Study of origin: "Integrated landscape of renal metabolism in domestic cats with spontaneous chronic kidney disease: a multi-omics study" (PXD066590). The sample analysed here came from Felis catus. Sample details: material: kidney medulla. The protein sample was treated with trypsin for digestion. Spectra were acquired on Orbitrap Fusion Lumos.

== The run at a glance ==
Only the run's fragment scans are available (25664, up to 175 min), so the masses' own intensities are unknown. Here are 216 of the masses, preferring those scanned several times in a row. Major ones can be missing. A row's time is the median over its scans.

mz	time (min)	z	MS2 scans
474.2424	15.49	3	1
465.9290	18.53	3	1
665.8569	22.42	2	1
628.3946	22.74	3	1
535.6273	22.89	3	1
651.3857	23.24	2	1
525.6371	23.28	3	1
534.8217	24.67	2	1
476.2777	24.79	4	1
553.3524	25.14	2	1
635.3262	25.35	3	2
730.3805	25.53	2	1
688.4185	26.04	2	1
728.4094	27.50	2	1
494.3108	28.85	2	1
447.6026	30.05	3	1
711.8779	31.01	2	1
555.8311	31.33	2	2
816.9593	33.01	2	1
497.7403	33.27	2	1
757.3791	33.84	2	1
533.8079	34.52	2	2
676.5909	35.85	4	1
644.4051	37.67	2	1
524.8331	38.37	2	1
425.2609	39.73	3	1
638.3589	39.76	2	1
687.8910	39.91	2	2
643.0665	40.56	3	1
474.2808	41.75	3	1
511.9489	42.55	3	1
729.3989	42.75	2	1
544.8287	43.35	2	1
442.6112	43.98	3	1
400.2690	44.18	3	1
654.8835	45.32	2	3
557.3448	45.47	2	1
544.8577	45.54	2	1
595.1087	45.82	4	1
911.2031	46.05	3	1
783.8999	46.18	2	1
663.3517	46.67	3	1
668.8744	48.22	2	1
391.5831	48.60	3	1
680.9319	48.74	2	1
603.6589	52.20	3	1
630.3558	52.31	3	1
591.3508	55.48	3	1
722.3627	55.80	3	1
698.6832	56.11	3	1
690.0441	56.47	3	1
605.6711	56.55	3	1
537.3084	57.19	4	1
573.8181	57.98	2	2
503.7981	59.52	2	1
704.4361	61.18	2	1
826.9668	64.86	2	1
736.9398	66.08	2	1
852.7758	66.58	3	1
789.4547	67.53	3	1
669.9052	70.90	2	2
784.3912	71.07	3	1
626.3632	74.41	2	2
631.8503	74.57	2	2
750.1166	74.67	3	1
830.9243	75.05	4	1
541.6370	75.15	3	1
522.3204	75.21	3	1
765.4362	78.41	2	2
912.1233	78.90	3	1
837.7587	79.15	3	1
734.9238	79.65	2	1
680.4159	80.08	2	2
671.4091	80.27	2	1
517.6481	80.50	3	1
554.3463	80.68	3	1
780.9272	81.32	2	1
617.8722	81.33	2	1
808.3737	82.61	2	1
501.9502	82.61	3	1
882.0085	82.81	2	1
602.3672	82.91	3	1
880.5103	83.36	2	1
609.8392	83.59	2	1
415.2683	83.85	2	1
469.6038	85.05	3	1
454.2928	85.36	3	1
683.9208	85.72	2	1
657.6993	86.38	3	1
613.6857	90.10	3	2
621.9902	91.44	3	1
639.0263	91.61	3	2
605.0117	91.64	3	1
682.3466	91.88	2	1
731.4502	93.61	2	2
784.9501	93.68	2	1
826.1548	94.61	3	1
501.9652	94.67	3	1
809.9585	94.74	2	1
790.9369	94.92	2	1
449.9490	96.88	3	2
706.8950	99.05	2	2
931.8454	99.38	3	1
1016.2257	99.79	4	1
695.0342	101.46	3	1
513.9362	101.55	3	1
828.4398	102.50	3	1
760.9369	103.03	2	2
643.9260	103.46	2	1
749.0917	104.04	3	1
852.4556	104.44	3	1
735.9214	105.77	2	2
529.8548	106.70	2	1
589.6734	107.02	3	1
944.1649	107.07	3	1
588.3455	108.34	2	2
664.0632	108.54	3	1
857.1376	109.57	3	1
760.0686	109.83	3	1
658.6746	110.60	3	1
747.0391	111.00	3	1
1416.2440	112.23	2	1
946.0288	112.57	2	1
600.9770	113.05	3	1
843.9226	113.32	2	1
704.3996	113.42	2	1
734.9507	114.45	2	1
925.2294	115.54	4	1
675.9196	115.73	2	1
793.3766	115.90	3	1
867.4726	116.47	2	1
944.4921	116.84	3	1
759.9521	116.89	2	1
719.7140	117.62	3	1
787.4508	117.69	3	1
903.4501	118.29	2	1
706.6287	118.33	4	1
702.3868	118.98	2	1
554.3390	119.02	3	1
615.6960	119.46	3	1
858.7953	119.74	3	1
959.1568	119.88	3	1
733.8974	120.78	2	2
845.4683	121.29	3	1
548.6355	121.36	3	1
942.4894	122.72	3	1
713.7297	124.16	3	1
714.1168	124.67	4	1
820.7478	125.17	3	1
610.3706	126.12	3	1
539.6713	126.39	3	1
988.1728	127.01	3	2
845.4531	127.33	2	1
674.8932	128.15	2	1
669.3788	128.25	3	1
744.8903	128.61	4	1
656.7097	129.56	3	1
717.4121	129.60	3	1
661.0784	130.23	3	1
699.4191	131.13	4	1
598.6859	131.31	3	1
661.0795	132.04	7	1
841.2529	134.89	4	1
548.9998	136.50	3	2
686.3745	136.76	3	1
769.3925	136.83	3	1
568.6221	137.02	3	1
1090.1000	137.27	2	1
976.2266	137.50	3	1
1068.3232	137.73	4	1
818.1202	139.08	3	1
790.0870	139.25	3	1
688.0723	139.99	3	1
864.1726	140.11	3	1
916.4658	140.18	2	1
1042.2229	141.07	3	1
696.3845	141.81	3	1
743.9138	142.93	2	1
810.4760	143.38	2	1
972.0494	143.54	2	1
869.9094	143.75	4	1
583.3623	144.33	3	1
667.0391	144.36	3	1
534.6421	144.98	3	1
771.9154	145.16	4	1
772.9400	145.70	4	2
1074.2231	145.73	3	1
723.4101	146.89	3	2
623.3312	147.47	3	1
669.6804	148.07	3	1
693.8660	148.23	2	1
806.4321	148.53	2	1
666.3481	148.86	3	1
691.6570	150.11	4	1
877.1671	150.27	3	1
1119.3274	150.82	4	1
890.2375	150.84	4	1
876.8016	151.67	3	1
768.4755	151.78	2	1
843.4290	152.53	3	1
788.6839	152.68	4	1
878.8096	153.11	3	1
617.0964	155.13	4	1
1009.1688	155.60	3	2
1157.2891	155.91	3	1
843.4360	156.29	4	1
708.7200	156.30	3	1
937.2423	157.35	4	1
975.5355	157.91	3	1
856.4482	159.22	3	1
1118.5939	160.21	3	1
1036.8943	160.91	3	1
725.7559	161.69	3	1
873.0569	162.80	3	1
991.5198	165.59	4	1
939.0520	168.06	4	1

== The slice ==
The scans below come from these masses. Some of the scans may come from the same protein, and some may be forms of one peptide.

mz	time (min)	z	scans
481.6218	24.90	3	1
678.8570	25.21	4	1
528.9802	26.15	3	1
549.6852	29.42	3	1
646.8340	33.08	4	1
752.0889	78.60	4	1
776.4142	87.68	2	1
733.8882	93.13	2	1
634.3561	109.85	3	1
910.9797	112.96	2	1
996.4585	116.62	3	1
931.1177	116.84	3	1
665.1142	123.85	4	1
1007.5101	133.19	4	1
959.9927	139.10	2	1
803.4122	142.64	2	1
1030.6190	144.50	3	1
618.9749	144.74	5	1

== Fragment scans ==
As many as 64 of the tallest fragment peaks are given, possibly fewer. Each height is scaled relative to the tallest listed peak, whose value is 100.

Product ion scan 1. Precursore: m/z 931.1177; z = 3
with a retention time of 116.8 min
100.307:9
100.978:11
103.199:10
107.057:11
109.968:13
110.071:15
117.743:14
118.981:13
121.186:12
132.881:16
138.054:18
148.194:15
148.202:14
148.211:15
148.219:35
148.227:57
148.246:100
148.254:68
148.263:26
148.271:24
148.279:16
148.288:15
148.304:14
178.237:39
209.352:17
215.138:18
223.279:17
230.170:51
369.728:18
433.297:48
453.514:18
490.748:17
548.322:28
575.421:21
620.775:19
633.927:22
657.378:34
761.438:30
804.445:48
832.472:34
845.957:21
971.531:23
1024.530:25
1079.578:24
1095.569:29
What each peak is: 433.30 [y2 +GK(+229.16)] | 548.32 [y3 +D] | 761.44 [y5 +NV] | 832.47 [y6 +A] | 657.38 [b4] | 804.45 [b5 +F] | 1024.53 [b7 +YG] | 1095.57 [b8 +A] | 230.17 [whole tag]
Proposed peptides: {"(+229.16)-QIGEFYGATEC(+57.02)NC(+57.02)SIANVDGK(+229.16)": 0.90}
From: long-chain-fatty-acid--CoA ligase (SLC27A1, A0ABI8AAL1)

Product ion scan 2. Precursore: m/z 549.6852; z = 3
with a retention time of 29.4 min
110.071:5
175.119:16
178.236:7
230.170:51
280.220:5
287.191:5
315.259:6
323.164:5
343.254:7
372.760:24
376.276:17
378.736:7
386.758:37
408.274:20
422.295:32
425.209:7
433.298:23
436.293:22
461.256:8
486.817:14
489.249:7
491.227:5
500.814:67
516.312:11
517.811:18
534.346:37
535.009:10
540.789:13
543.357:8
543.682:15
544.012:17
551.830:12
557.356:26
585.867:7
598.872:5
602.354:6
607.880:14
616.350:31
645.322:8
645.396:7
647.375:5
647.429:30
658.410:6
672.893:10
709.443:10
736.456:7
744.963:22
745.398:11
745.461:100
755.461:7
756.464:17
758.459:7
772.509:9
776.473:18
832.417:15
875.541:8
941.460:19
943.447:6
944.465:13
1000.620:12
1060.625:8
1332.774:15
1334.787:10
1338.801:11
What each peak is: 376.28 [y1 +K(+229.16)] | 433.30 [y2 +G] | 534.35 [y3 +T] | 647.43 [y4 +L] | 776.47 [y5 +E] | 875.54 [y6 +V] | 1060.63 [y8 +GQ] | 772.51 [b3 +(+229.16)-K(+229.16)GQ] | 386.76 [b3^2+] | 436.29 [b4^2+ +V] | 1000.62 [b5 +E] | 500.81 [b5^2+] | 557.36 [b6^2+ +L] | 607.88 [b7^2+ +T] | 758.46 [y5-H2O] | 598.87 [b7-H2O^2+] | 543.68 [p-H2O^3+] | 544.01 [p-NH3^3+] | 230.17 [whole tag]
Proposed peptides: {"(+229.16)-K(+229.16)GQVELTGK(+229.16)": 0.99}
From: Alkylglycerone-phosphate synthase (AGPS, A0ABI7ZJI6)

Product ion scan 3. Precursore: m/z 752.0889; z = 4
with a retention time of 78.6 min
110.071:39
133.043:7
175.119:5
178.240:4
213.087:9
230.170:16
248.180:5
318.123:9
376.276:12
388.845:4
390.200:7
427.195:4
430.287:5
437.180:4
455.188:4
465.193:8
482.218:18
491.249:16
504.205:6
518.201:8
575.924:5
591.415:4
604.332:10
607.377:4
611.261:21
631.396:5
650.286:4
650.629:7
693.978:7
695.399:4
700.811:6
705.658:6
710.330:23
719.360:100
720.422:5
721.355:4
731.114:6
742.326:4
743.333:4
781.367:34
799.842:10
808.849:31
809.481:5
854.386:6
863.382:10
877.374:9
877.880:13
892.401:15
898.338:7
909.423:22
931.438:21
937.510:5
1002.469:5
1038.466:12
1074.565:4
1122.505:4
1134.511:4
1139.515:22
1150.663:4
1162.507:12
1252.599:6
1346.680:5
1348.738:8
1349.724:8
What each peak is: 175.12 [y1 +R] | 482.22 [y3 +FC(+57.02)] | 611.26 [y4 +E] | 710.33 [y5 +V] | 781.37 [y6 +A] | 909.42 [y7 +Q] | 1038.47 [y8 +E] | 1139.52 [y9 +T] | 1252.60 [y10 +L] | 390.20 [b1 +(+229.16)-C(+57.02)] | 491.25 [b2 +T] | 604.33 [b3 +L] | 719.36 [b4 +D] | 931.44 [b6 +PD] | 1002.47 [b7 +A] | 1162.51 [b8 +C(+57.02)] | 650.29 [b9^2+ +H] | 700.81 [b10^2+ +T] | 808.85 [b12^2+ +TD] | 877.37 [b13^2+ +H] | 742.33 [b17^3+] | 318.12 [y2-NH3] | 465.19 [y3-NH3] | 892.40 [y7-NH3] | 799.84 [b12-H2O^2+] | 1134.51 [a8] | 213.09 [DP internal] | 455.19 [HTTD internal] | 110.07 [imm(H)] | 133.04 [imm(C(cam))] | 230.17 [whole tag] | 877.88 [b13^2+ 13C]
Proposed peptides: {"(+229.16)-C(+57.02)TLDPDAC(+57.02)HTTDHLTEQAVEFC(+57.02)R": 0.99}
From: Long-chain-fatty-acid--CoA ligase ACSBG1 (ACSBG1, A0ABI7Z3X1)

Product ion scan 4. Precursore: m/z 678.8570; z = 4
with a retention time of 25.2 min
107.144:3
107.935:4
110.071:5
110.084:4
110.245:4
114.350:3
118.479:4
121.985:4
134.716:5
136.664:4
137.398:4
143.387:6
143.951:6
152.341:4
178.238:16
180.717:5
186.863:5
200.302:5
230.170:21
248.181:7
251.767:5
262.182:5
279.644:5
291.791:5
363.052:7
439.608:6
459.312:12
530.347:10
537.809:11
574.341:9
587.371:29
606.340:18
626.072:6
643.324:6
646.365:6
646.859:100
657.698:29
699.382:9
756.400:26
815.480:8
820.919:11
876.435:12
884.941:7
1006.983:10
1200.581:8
What each peak is: 537.81 [y7^2+] | 606.34 [y8^2+ +H] | 699.38 [y9^2+ +W] | 756.40 [y10^2+ +N] | 820.92 [y11^2+ +E] | 884.94 [y12^2+ +Q] | 1006.98 [y14^2+ +DE] | 459.31 [b2 +K(+229.16)T] | 530.35 [b3 +A] | 587.37 [b4 +G] | 815.48 [b6 +ID] | 876.44 [y12-NH3^2+] | 110.07 [imm(H)] | 230.17 [whole tag]
Proposed peptides: {"K(+229.16)TAGIDEQENWHEGK(+229.16)ENIR": 0.99}
From: Cytosol aminopeptidase (LAP3, A0ABI7ZFA4)

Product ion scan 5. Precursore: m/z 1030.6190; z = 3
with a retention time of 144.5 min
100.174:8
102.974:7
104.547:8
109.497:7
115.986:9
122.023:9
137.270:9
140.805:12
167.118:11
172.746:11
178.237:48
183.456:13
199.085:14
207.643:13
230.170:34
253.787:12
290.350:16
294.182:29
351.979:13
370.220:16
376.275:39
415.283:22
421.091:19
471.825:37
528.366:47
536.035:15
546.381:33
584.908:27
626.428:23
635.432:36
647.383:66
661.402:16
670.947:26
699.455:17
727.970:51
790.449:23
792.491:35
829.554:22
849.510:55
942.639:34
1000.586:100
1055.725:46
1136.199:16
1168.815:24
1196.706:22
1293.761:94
What each peak is: 376.28 [y1 +K(+229.16)] | 546.38 [y3 +AV] | 661.40 [y4 +D] | 790.45 [y5 +E] | 1000.59 [y7 +PI] | 1196.71 [y9 +PV] | 1293.76 [y10 +P] | 647.38 [y10^2+] | 829.55 [b3 +(+229.16)-LK(+229.16)E] | 415.28 [b3^2+] | 942.64 [b4 +I] | 471.83 [b4^2+] | 1055.73 [b5 +I] | 528.37 [b5^2+] | 1168.82 [b6 +I] | 584.91 [b6^2+] | 635.43 [b7^2+ +T] | 670.95 [b8^2+ +A] | 699.46 [b9^2+ +G] | 727.97 [b10^2+ +G] | 792.49 [b11^2+ +E] | 849.51 [b12^2+ +N] | 626.43 [b7-H2O^2+] | 294.18 [VPP internal] | 230.17 [whole tag]
Proposed peptides: {"(+229.16)-LK(+229.16)EIIITAGGENVPPVPIEDAVK(+229.16)": 0.99}
From: Long-chain-fatty-acid--CoA ligase ACSBG1 (ACSBG1, A0ABI7Z3X1)

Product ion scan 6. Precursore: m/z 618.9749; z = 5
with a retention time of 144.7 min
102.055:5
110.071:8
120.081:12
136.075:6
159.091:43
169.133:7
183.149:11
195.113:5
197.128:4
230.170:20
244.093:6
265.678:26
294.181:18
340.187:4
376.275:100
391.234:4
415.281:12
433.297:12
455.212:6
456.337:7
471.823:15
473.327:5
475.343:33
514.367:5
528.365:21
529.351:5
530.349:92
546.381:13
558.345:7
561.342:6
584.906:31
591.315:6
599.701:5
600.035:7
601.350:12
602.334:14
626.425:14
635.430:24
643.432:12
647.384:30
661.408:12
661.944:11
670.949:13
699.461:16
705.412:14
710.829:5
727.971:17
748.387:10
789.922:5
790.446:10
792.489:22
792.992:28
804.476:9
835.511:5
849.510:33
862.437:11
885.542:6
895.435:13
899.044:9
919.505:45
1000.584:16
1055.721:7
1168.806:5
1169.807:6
What each peak is: 376.28 [y1 +K(+229.16)] | 475.34 [y2 +V] | 546.38 [y3 +A] | 661.41 [y4 +D] | 790.45 [y5 +E] | 1000.58 [y7 +PI] | 647.38 [y10^2+ +PPV] | 415.28 [b3^2+ +(+229.16)-LK(+229.16)E] | 471.82 [b4^2+ +I] | 1055.72 [b5 +I] | 528.37 [b5^2+] | 1168.81 [b6 +I] | 584.91 [b6^2+] | 635.43 [b7^2+ +T] | 670.95 [b8^2+ +A] | 699.46 [b9^2+ +G] | 727.97 [b10^2+ +G] | 792.49 [b11^2+ +E] | 849.51 [b12^2+ +N] | 899.04 [b13^2+ +V] | 529.35 [y3-NH3] | 626.43 [b7-H2O^2+] | 661.94 [b8-H2O^2+] | 169.13 [VP-CO internal] | 195.11 [PP internal] | 197.13 [VP internal] | 244.09 [EN internal] | 294.18 [VPP internal] | 340.19 [PIE internal] | 391.23 [PPVP internal] | 455.21 [PIED internal] | 102.06 [imm(E)] | 230.17 [whole tag] | 530.35 [y3-NH3 13C] | 792.99 [b11^2+ 13C] | 1169.81 [b6 13C]
Proposed peptides: {"(+229.16)-LK(+229.16)EIIITAGGENVPPVPIEDAVK(+229.16) via the M+1 peak": 0.99}
From: Long-chain-fatty-acid--CoA ligase ACSBG1 (ACSBG1, A0ABI7Z3X1)

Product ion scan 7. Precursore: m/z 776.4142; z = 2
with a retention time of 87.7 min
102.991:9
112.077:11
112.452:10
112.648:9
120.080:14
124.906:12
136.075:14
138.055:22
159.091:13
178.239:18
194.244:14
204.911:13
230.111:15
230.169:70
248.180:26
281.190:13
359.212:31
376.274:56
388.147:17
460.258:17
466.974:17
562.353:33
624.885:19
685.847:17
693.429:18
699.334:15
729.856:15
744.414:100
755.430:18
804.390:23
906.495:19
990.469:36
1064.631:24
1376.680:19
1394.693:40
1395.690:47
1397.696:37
What each peak is: 376.27 [y1 +K(+229.16)] | 562.35 [y2 +W] | 906.50 [y5 +TGW] | 359.21 [b1 +(+229.16)-E] | 460.26 [b2 +T] | 804.39 [b6] | 990.47 [b7 +W] | 159.09 [imm(W)] | 230.17 [whole tag]
Proposed peptides: {"(+229.16)-ETGETGWWK(+229.16)": 0.99}
From: CD2 associated protein (CD2AP, A0ABI7XTI8)

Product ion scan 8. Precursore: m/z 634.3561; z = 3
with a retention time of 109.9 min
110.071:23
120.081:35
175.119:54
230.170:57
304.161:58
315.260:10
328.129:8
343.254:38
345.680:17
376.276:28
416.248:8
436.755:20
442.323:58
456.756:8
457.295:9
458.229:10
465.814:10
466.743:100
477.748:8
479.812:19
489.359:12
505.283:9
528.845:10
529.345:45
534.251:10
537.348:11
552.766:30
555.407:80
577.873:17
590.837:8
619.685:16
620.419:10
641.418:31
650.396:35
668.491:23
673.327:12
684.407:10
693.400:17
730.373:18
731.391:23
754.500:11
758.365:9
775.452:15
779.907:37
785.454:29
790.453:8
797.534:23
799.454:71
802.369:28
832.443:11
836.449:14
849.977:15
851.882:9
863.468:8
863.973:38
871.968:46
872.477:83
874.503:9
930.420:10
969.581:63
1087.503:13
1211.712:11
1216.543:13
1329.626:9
What each peak is: 175.12 [y1 +R] | 304.16 [y2 +E] | 534.25 [y4 +TE] | 345.68 [y5^2+ +R] | 466.74 [y7^2+ +LE] | 552.77 [y9^2+ +GD] | 730.37 [y12^2+ +IIE] | 779.91 [y13^2+ +V] | 343.25 [b1 +(+229.16)-L] | 442.32 [b2 +V] | 555.41 [b3 +I] | 668.49 [b4 +I] | 797.53 [b5 +E] | 969.58 [b7 +GD] | 1211.71 [b9 +LE] | 684.41 [b10^2+ +R] | 799.45 [b12^2+ +TE] | 863.97 [b13^2+ +E] | 673.33 [y5-NH3] | 802.37 [y6-NH3] | 458.23 [y7-NH3^2+] | 1087.50 [y9-NH3] | 1216.54 [y10-NH3] | 1329.63 [y11-NH3] | 790.45 [b12-H2O^2+] | 315.26 [a1] | 230.17 [whole tag]
Proposed peptides: {"(+229.16)-LVIIEGDLERTEER": 0.99}
From: Tropomyosin 3 (TPM3, A0ABI7ZJ59)

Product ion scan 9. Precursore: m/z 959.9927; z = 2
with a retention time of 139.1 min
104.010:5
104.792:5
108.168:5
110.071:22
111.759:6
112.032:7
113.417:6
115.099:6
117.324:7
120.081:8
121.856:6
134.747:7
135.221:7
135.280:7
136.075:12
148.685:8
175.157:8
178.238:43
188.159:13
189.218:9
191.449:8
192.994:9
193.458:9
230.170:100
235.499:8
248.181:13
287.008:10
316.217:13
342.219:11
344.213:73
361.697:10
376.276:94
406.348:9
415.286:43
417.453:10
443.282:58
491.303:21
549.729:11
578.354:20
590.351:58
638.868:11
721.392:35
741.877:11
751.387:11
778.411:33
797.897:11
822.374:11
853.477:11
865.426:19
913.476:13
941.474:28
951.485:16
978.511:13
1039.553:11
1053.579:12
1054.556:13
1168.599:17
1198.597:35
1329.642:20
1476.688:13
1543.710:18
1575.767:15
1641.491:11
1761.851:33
What each peak is: 376.28 [y1 +K(+229.16)] | 491.30 [y2 +D] | 751.39 [y4 +ME] | 865.43 [y5 +N] | 978.51 [y6 +L] | 1198.60 [y8 +GY] | 1329.64 [y9 +M] | 1575.77 [y11 +VF] | 344.21 [b1 +(+229.16)-N] | 443.28 [b2 +V] | 590.35 [b3 +F] | 721.39 [b4 +M] | 778.41 [b5 +G] | 941.47 [b6 +Y] | 1054.56 [b7 +L] | 1168.60 [b8 +N] | 1543.71 [b11 +MED] | 316.22 [a1] | 415.29 [a2] | 913.48 [a6] | 951.49 [p-NH3^2+] | 120.08 [imm(F)] | 136.08 [imm(Y)] | 230.17 [whole tag]
Proposed peptides: {"(+229.16)-NVFMGYLNMEDK(+229.16)": 0.99}
From: Long-chain-fatty-acid--CoA ligase ACSBG1 (ACSBG1, A0ABI7Z3X1)

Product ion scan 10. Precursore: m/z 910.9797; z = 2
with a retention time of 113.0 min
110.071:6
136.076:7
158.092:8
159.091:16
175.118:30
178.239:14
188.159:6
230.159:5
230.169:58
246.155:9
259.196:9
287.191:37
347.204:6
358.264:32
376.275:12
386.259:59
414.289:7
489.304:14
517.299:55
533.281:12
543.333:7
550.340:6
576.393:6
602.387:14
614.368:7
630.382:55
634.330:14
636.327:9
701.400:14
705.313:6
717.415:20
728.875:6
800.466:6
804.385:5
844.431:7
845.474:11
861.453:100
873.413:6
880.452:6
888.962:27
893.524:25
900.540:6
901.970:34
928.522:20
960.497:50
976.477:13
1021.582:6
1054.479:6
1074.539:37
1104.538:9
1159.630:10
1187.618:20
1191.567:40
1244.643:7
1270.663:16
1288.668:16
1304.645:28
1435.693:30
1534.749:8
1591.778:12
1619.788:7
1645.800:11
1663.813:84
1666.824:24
What each peak is: 175.12 [y1 +R] | 246.16 [y2 +A] | 347.20 [y3 +T] | 533.28 [y4 +W] | 634.33 [y5 +T] | 861.45 [y7 +NI] | 976.48 [y8 +D] | 1104.54 [y9 +Q] | 1191.57 [y10 +S] | 1304.65 [y11 +L] | 1435.69 [y12 +M] | 1534.75 [y13 +V] | 287.19 [b1 +(+229.16)-G] | 386.26 [b2 +V] | 517.30 [b3 +M] | 630.38 [b4 +L] | 717.42 [b5 +S] | 845.47 [b6 +Q] | 960.50 [b7 +D] | 1074.54 [b8 +N] | 1187.62 [b9 +I] | 1288.67 [b10 +T] | 158.09 [y1-NH3] | 844.43 [y7-NH3] | 1270.66 [b10-H2O] | 259.20 [a1] | 358.26 [a2] | 489.30 [a3] | 602.39 [a4] | 1159.63 [a9] | 901.97 [p-H2O^2+] | 159.09 [imm(W)] | 230.17 [whole tag]
Proposed peptides: {"(+229.16)-GVMLSQDNITWTAR": 0.99}
From: Long-chain-fatty-acid--CoA ligase ACSBG1 (ACSBG1, A0ABI7Z3X1)
Probably co-isolated: (+229.16)-ALEASVQPFVSSK(+229.16) (2+, m/z 911.03): 376.28 [y1] | 414.29 [b2] | 543.33 [b3] | 550.34 [y3] | 614.37 [b4] | 701.40 [b5] | 800.47 [b6] | 893.52 [y6] | 928.52 [b7] | 1021.58 [y7]

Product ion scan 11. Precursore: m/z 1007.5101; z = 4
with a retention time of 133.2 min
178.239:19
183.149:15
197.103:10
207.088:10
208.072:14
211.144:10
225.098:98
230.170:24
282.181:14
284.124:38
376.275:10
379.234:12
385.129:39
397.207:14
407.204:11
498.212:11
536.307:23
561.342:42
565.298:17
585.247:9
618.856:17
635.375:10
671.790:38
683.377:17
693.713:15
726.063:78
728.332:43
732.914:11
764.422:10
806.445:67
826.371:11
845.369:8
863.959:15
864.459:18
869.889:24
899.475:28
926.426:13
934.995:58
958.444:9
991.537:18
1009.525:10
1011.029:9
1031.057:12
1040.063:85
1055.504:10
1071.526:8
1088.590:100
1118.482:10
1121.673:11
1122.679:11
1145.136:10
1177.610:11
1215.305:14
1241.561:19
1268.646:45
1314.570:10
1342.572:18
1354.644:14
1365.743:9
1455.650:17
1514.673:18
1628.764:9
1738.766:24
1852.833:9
What each peak is: none
Proposed peptides: none found

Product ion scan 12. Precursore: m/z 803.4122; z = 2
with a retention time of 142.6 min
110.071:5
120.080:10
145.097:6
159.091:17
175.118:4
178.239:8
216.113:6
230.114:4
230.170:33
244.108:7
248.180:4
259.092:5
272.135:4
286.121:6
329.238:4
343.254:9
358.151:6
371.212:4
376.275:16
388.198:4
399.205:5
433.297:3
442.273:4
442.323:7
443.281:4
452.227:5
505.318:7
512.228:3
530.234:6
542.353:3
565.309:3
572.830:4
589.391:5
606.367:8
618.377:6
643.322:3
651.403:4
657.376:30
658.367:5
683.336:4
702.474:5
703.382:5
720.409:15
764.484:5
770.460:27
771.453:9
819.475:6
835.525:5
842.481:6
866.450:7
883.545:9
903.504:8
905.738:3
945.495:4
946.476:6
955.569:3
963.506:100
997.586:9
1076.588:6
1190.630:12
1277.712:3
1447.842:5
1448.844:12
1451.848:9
What each peak is: none
Proposed peptides: unknown

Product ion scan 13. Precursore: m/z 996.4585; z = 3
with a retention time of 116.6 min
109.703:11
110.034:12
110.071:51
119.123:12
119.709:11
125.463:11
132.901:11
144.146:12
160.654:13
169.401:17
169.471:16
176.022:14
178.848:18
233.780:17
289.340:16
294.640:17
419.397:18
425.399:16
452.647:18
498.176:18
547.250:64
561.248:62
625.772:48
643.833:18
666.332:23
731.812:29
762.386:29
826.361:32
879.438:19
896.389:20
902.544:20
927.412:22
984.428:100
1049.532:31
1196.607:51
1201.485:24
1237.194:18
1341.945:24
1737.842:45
What each peak is: 762.39 [y7] | 1049.53 [y10 +STV] | 1196.61 [y11 +F] | 1737.84 [y16] | 666.33 [b4] | 826.36 [b5 +C(+57.02)] | 927.41 [b6 +T] | 984.43 [b7 +G] | 561.25 [b8^2+ +H] | 625.77 [b9^2+ +E] | 731.81 [b11^2+ +PD] | 896.39 [b14^2+ +SLE] | 110.07 [imm(H)]
Proposed peptides: {"(+229.16)-ESGYC(+57.02)TGHEPDSLEFSTVGGWVSTR": 0.90}
From: Alkylglycerone-phosphate synthase (AGPS, A0ABI7ZJI6)

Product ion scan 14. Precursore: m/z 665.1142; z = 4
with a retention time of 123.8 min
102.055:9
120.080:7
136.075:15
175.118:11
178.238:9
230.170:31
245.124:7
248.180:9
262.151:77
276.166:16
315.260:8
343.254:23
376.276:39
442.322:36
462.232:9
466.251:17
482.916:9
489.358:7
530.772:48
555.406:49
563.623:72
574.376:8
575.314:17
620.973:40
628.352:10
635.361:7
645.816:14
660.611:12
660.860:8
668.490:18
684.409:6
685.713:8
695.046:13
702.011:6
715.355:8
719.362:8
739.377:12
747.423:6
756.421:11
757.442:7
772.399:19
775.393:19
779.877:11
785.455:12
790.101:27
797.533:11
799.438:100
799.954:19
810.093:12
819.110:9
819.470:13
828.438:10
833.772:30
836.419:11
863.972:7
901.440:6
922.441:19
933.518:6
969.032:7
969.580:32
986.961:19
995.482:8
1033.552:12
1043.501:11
Compared with scan 8, this peptide measures about 756.38 Da heavier. Shared peaks include scan 8's b2, b3, b4, b5, b7, b10^2+, b13^2+ and y1.
What each peak is: 175.12 [y1 +R] | 262.15 [y2 +S] | 462.23 [y4 +AE] | 575.31 [y5 +L] | 775.39 [y7 +AE] | 466.25 [y8^2+ +R] | 530.77 [y9^2+ +E] | 645.82 [y11^2+ +TE] | 482.92 [y12^3+ +R] | 563.62 [y14^3+ +LE] | 620.97 [y16^3+ +GD] | 995.48 [y17^2+ +E] | 739.38 [y19^3+ +II] | 772.40 [y20^3+ +V] | 343.25 [b1 +(+229.16)-L] | 442.32 [b2 +V] | 555.41 [b3 +I] | 668.49 [b4 +I] | 797.53 [b5 +E] | 969.58 [b7 +GD] | 684.41 [b10^2+ +LER] | 863.97 [b13^2+ +TEE] | 628.35 [b14^3+ +R] | 695.05 [b16^3+ +AE] | 756.42 [b18^3+ +LA] | 828.44 [b20^3+ +ES] | 245.12 [y2-NH3] | 1043.50 [y9-NH3] | 715.36 [y12-NH3^2+] | 779.88 [y13-NH3^2+] | 836.42 [y14-NH3^2+] | 922.44 [y16-NH3^2+] | 986.96 [y17-NH3^2+] | 933.52 [b14-NH3^2+] | 969.03 [b15-NH3^2+] | 1033.55 [b16-NH3^2+] | 315.26 [a1] | 660.61 [p-H2O^4+] | 660.86 [p-NH3^4+] | 102.06 [imm(E)] | 230.17 [whole tag]
Proposed peptides: {"(+229.16)-LVIIEGDLERTEERAELAESR": 0.99}
From: Tropomyosin 3 (TPM3, A0ABI7ZJ59)

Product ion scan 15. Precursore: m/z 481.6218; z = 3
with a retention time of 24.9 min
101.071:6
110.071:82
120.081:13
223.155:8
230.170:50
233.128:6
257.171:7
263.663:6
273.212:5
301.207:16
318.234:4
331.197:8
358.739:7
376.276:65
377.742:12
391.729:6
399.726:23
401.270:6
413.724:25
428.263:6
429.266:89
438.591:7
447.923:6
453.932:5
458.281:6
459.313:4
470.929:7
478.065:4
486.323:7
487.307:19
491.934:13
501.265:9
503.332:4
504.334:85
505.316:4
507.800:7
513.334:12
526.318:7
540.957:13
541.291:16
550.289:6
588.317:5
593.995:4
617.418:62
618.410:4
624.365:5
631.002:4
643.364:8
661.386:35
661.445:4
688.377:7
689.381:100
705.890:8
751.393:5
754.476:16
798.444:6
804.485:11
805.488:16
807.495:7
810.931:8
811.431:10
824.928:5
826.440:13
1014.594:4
What each peak is: 376.28 [y1 +K(+229.16)] | 504.33 [y2 +Q] | 617.42 [y3 +I] | 754.48 [y4 +H] | 377.74 [y4^2+] | 1014.59 [y6 +PY] | 507.80 [y6^2+] | 301.21 [b1 +(+229.16)-A] | 429.27 [b2 +Q] | 526.32 [b3 +P] | 689.38 [b4 +Y] | 826.44 [b5 +H] | 413.72 [b5^2+] | 486.32 [y2-H2O] | 487.31 [y2-NH3] | 273.21 [a1] | 401.27 [a2] | 661.39 [a4] | 798.44 [a5] | 101.07 [imm(Q)] | 110.07 [imm(H)] | 230.17 [whole tag]
Proposed peptides: {"(+229.16)-AQPYHIQK(+229.16)": 0.99}
From: Long-chain-fatty-acid--CoA ligase ACSBG1 (ACSBG1, A0ABI7Z3X1)

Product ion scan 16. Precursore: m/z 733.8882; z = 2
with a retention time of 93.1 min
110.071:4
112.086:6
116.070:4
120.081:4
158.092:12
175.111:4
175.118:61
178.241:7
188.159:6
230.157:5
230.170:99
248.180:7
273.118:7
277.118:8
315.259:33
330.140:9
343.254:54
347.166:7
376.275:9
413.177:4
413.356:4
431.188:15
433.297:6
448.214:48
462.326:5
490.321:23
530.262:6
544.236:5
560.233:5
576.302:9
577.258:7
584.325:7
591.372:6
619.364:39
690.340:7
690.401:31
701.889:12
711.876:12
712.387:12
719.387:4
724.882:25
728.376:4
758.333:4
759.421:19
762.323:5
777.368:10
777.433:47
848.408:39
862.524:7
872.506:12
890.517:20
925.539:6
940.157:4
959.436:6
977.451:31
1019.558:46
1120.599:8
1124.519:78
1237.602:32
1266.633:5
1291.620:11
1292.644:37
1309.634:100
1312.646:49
What each peak is: 175.12 [y1 +R] | 347.17 [y3 +GD] | 448.21 [y4 +T] | 577.26 [y5 +E] | 690.34 [y6 +I] | 777.37 [y7 +S] | 848.41 [y8 +A] | 977.45 [y9 +E] | 1124.52 [y10 +F] | 343.25 [b1 +(+229.16)-L] | 490.32 [b2 +F] | 619.36 [b3 +E] | 690.40 [b4 +A] | 777.43 [b5 +S] | 890.52 [b6 +I] | 1019.56 [b7 +E] | 1120.60 [b8 +T] | 1292.64 [b10 +GD] | 158.09 [y1-NH3] | 273.12 [y2-NH3] | 330.14 [y3-NH3] | 431.19 [y4-NH3] | 560.23 [y5-NH3] | 959.44 [y9-H2O] | 759.42 [b5-H2O] | 872.51 [b6-H2O] | 315.26 [a1] | 462.33 [a2] | 591.37 [a3] | 862.52 [a6] | 724.88 [p-H2O^2+] | 277.12 [FE internal] | 112.09 [imm(R-NH3)] | 120.08 [imm(F)] | 230.17 [whole tag]
Proposed peptides: {"(+229.16)-LFEASIETGDR": 0.99}
From: Cytosol aminopeptidase (LAP3, A0ABI7ZFA4)

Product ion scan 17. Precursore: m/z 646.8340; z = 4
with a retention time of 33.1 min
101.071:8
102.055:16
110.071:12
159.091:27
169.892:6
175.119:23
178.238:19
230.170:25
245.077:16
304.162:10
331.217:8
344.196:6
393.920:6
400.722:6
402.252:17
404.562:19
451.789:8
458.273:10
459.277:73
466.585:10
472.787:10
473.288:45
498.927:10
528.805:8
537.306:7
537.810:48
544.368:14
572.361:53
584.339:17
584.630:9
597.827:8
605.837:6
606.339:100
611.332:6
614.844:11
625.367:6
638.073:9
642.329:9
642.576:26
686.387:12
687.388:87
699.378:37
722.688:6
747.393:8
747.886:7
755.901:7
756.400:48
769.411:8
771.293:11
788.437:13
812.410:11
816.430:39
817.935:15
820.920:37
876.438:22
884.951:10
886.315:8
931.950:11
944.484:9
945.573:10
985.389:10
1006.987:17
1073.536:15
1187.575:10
Compared with scan 4, the neutral mass is about 128.09 Da lighter. The peaks in common include scan 4's y7^2+, y8^2+, y9^2+, y10^2+, y11^2+, y12^2+ and y14^2+. Moved by the same mass: that scan's b2 to 331.22 (b1 here), b3 to 402.25 (b2 here), b4 to 459.28 (b3 here), b6 to 687.39 (b5 here).
What each peak is: 175.12 [y1 +R] | 945.57 [y6] | 473.29 [y6^2+] | 537.81 [y7^2+ +E] | 606.34 [y8^2+ +H] | 404.56 [y8^3+] | 699.38 [y9^2+ +W] | 466.59 [y9^3+] | 756.40 [y10^2+ +N] | 820.92 [y11^2+ +E] | 884.95 [y12^2+ +Q] | 1006.99 [y14^2+ +DE] | 331.22 [b1 +(+229.16)-T] | 402.25 [b2 +A] | 459.28 [b3 +G] | 572.36 [b4 +I] | 687.39 [b5 +D] | 816.43 [b6 +E] | 944.48 [b7 +Q] | 1073.54 [b8 +E] | 1187.58 [b9 +N] | 528.81 [y7-H2O^2+] | 597.83 [y8-NH3^2+] | 747.39 [y10-H2O^2+] | 747.89 [y10-NH3^2+] | 812.41 [y11-NH3^2+] | 876.44 [y12-NH3^2+] | 544.37 [a4] | 788.44 [a6] | 642.33 [p-H2O^4+] | 642.58 [p-NH3^4+] | 245.08 [DE internal] | 101.07 [imm(Q)] | 102.06 [imm(E)] | 110.07 [imm(H)] | 159.09 [imm(W)] | 230.17 [whole tag]
Proposed peptides: {"(+229.16)-TAGIDEQENWHEGK(+229.16)ENIR": 0.99}
From: Cytosol aminopeptidase (LAP3, A0ABI7ZFA4)

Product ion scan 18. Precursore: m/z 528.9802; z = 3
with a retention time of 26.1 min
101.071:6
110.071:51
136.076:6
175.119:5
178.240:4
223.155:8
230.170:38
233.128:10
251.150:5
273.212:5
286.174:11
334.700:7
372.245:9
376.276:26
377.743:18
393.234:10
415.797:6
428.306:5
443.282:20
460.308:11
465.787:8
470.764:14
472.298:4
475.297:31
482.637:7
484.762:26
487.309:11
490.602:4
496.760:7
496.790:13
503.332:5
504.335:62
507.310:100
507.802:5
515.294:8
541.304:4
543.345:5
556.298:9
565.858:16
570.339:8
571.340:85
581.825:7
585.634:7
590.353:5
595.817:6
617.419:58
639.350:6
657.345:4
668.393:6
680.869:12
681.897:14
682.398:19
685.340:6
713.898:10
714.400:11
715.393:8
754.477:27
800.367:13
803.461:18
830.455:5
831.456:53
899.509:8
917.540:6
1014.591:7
Relative to scan 15, the neutral mass is about 142.08 Da heavier. Recurring here: that scan's y1, y2, y3, y4, y4^2+, y6 and y6^2+. Moved by the same mass, divided by the ion's charge: that scan's b1 to 443.28 (b3 here), b2 to 571.34 (b4 here), b3 to 668.39 (b5 here), b4 to 831.46 (b6 here), b5^2+ to 484.76 (b7^2+ here).
What each peak is: 376.28 [y1 +K(+229.16)] | 504.34 [y2 +Q] | 617.42 [y3 +I] | 754.48 [y4 +H] | 377.74 [y4^2+] | 917.54 [y5 +Y] | 1014.59 [y6 +P] | 507.80 [y6^2+] | 372.25 [b2 +(+229.16)-AA] | 443.28 [b3 +A] | 571.34 [b4 +Q] | 668.39 [b5 +P] | 831.46 [b6 +Y] | 484.76 [b7^2+ +H] | 541.30 [b8^2+ +I] | 487.31 [y2-NH3] | 273.21 [a1] | 543.35 [a4] | 803.46 [a6] | 223.16 [HI-CO internal] | 251.15 [HI internal] | 101.07 [imm(Q)] | 110.07 [imm(H)] | 136.08 [imm(Y)] | 230.17 [whole tag]
Proposed peptides: {"(+229.16)-AAAQPYHIQK(+229.16)": 0.99}
From: Long-chain-fatty-acid--CoA ligase ACSBG1 (ACSBG1, A0ABI7Z3X1)

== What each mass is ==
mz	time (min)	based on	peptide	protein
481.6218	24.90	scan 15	(+229.16)-AQPYHIQK(+229.16)	ACSBG1
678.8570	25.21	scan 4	K(+229.16)TAGIDEQENWHEGK(+229.16)ENIR	LAP3
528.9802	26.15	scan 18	(+229.16)-AAAQPYHIQK(+229.16)	ACSBG1
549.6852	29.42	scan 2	(+229.16)-K(+229.16)GQVELTGK(+229.16)	AGPS
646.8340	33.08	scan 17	(+229.16)-TAGIDEQENWHEGK(+229.16)ENIR	LAP3
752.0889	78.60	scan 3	(+229.16)-C(+57.02)TLDPDAC(+57.02)HTTDHLTEQAVEFC(+57.02)R	ACSBG1
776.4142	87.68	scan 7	(+229.16)-ETGETGWWK(+229.16)	CD2AP
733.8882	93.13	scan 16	(+229.16)-LFEASIETGDR	LAP3
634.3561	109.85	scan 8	(+229.16)-LVIIEGDLERTEER	TPM3
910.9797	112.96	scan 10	(+229.16)-GVMLSQDNITWTAR	ACSBG1
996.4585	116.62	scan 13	(+229.16)-ESGYC(+57.02)TGHEPDSLEFSTVGGWVSTR	AGPS
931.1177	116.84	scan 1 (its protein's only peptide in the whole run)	(+229.16)-QIGEFYGATEC(+57.02)NC(+57.02)SIANVDGK(+229.16)	SLC27A1 (rests on one peptide)
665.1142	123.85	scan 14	(+229.16)-LVIIEGDLERTEERAELAESR	TPM3
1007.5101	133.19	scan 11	unknown	-
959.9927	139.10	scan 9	(+229.16)-NVFMGYLNMEDK(+229.16)	ACSBG1
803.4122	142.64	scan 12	unknown	-
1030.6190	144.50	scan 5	(+229.16)-LK(+229.16)EIIITAGGENVPPVPIEDAVK(+229.16)	ACSBG1
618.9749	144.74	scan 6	(+229.16)-LK(+229.16)EIIITAGGENVPPVPIEDAVK(+229.16) via the M+1 peak	ACSBG1

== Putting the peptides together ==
- Scans 2 and 13: 2 peptides of Alkylglycerone-phosphate synthase (AGPS, A0ABI7ZJI6). These scans cover residues 165-173 and 350-374 of its 715 residues.
- Scans 3, 5, 6, 9, 10, 15 and 18: 6 peptides of Long-chain-fatty-acid--CoA ligase ACSBG1 (ACSBG1, A0ABI7Z3X1). These scans cover residues 359-372, 592-603, 634-656, 683-705 and 740-749 of its 792 residues.
- Scans 4, 16 and 17: 3 peptides of Cytosol aminopeptidase (LAP3, A0ABI7ZFA4). These scans cover residues 104-122 and 418-428 of its 519 residues.
- Scans 8 and 14: 2 peptides of Tropomyosin 3 (TPM3, A0ABI7ZJ59). These scans cover residues 170-190 of its 285 residues.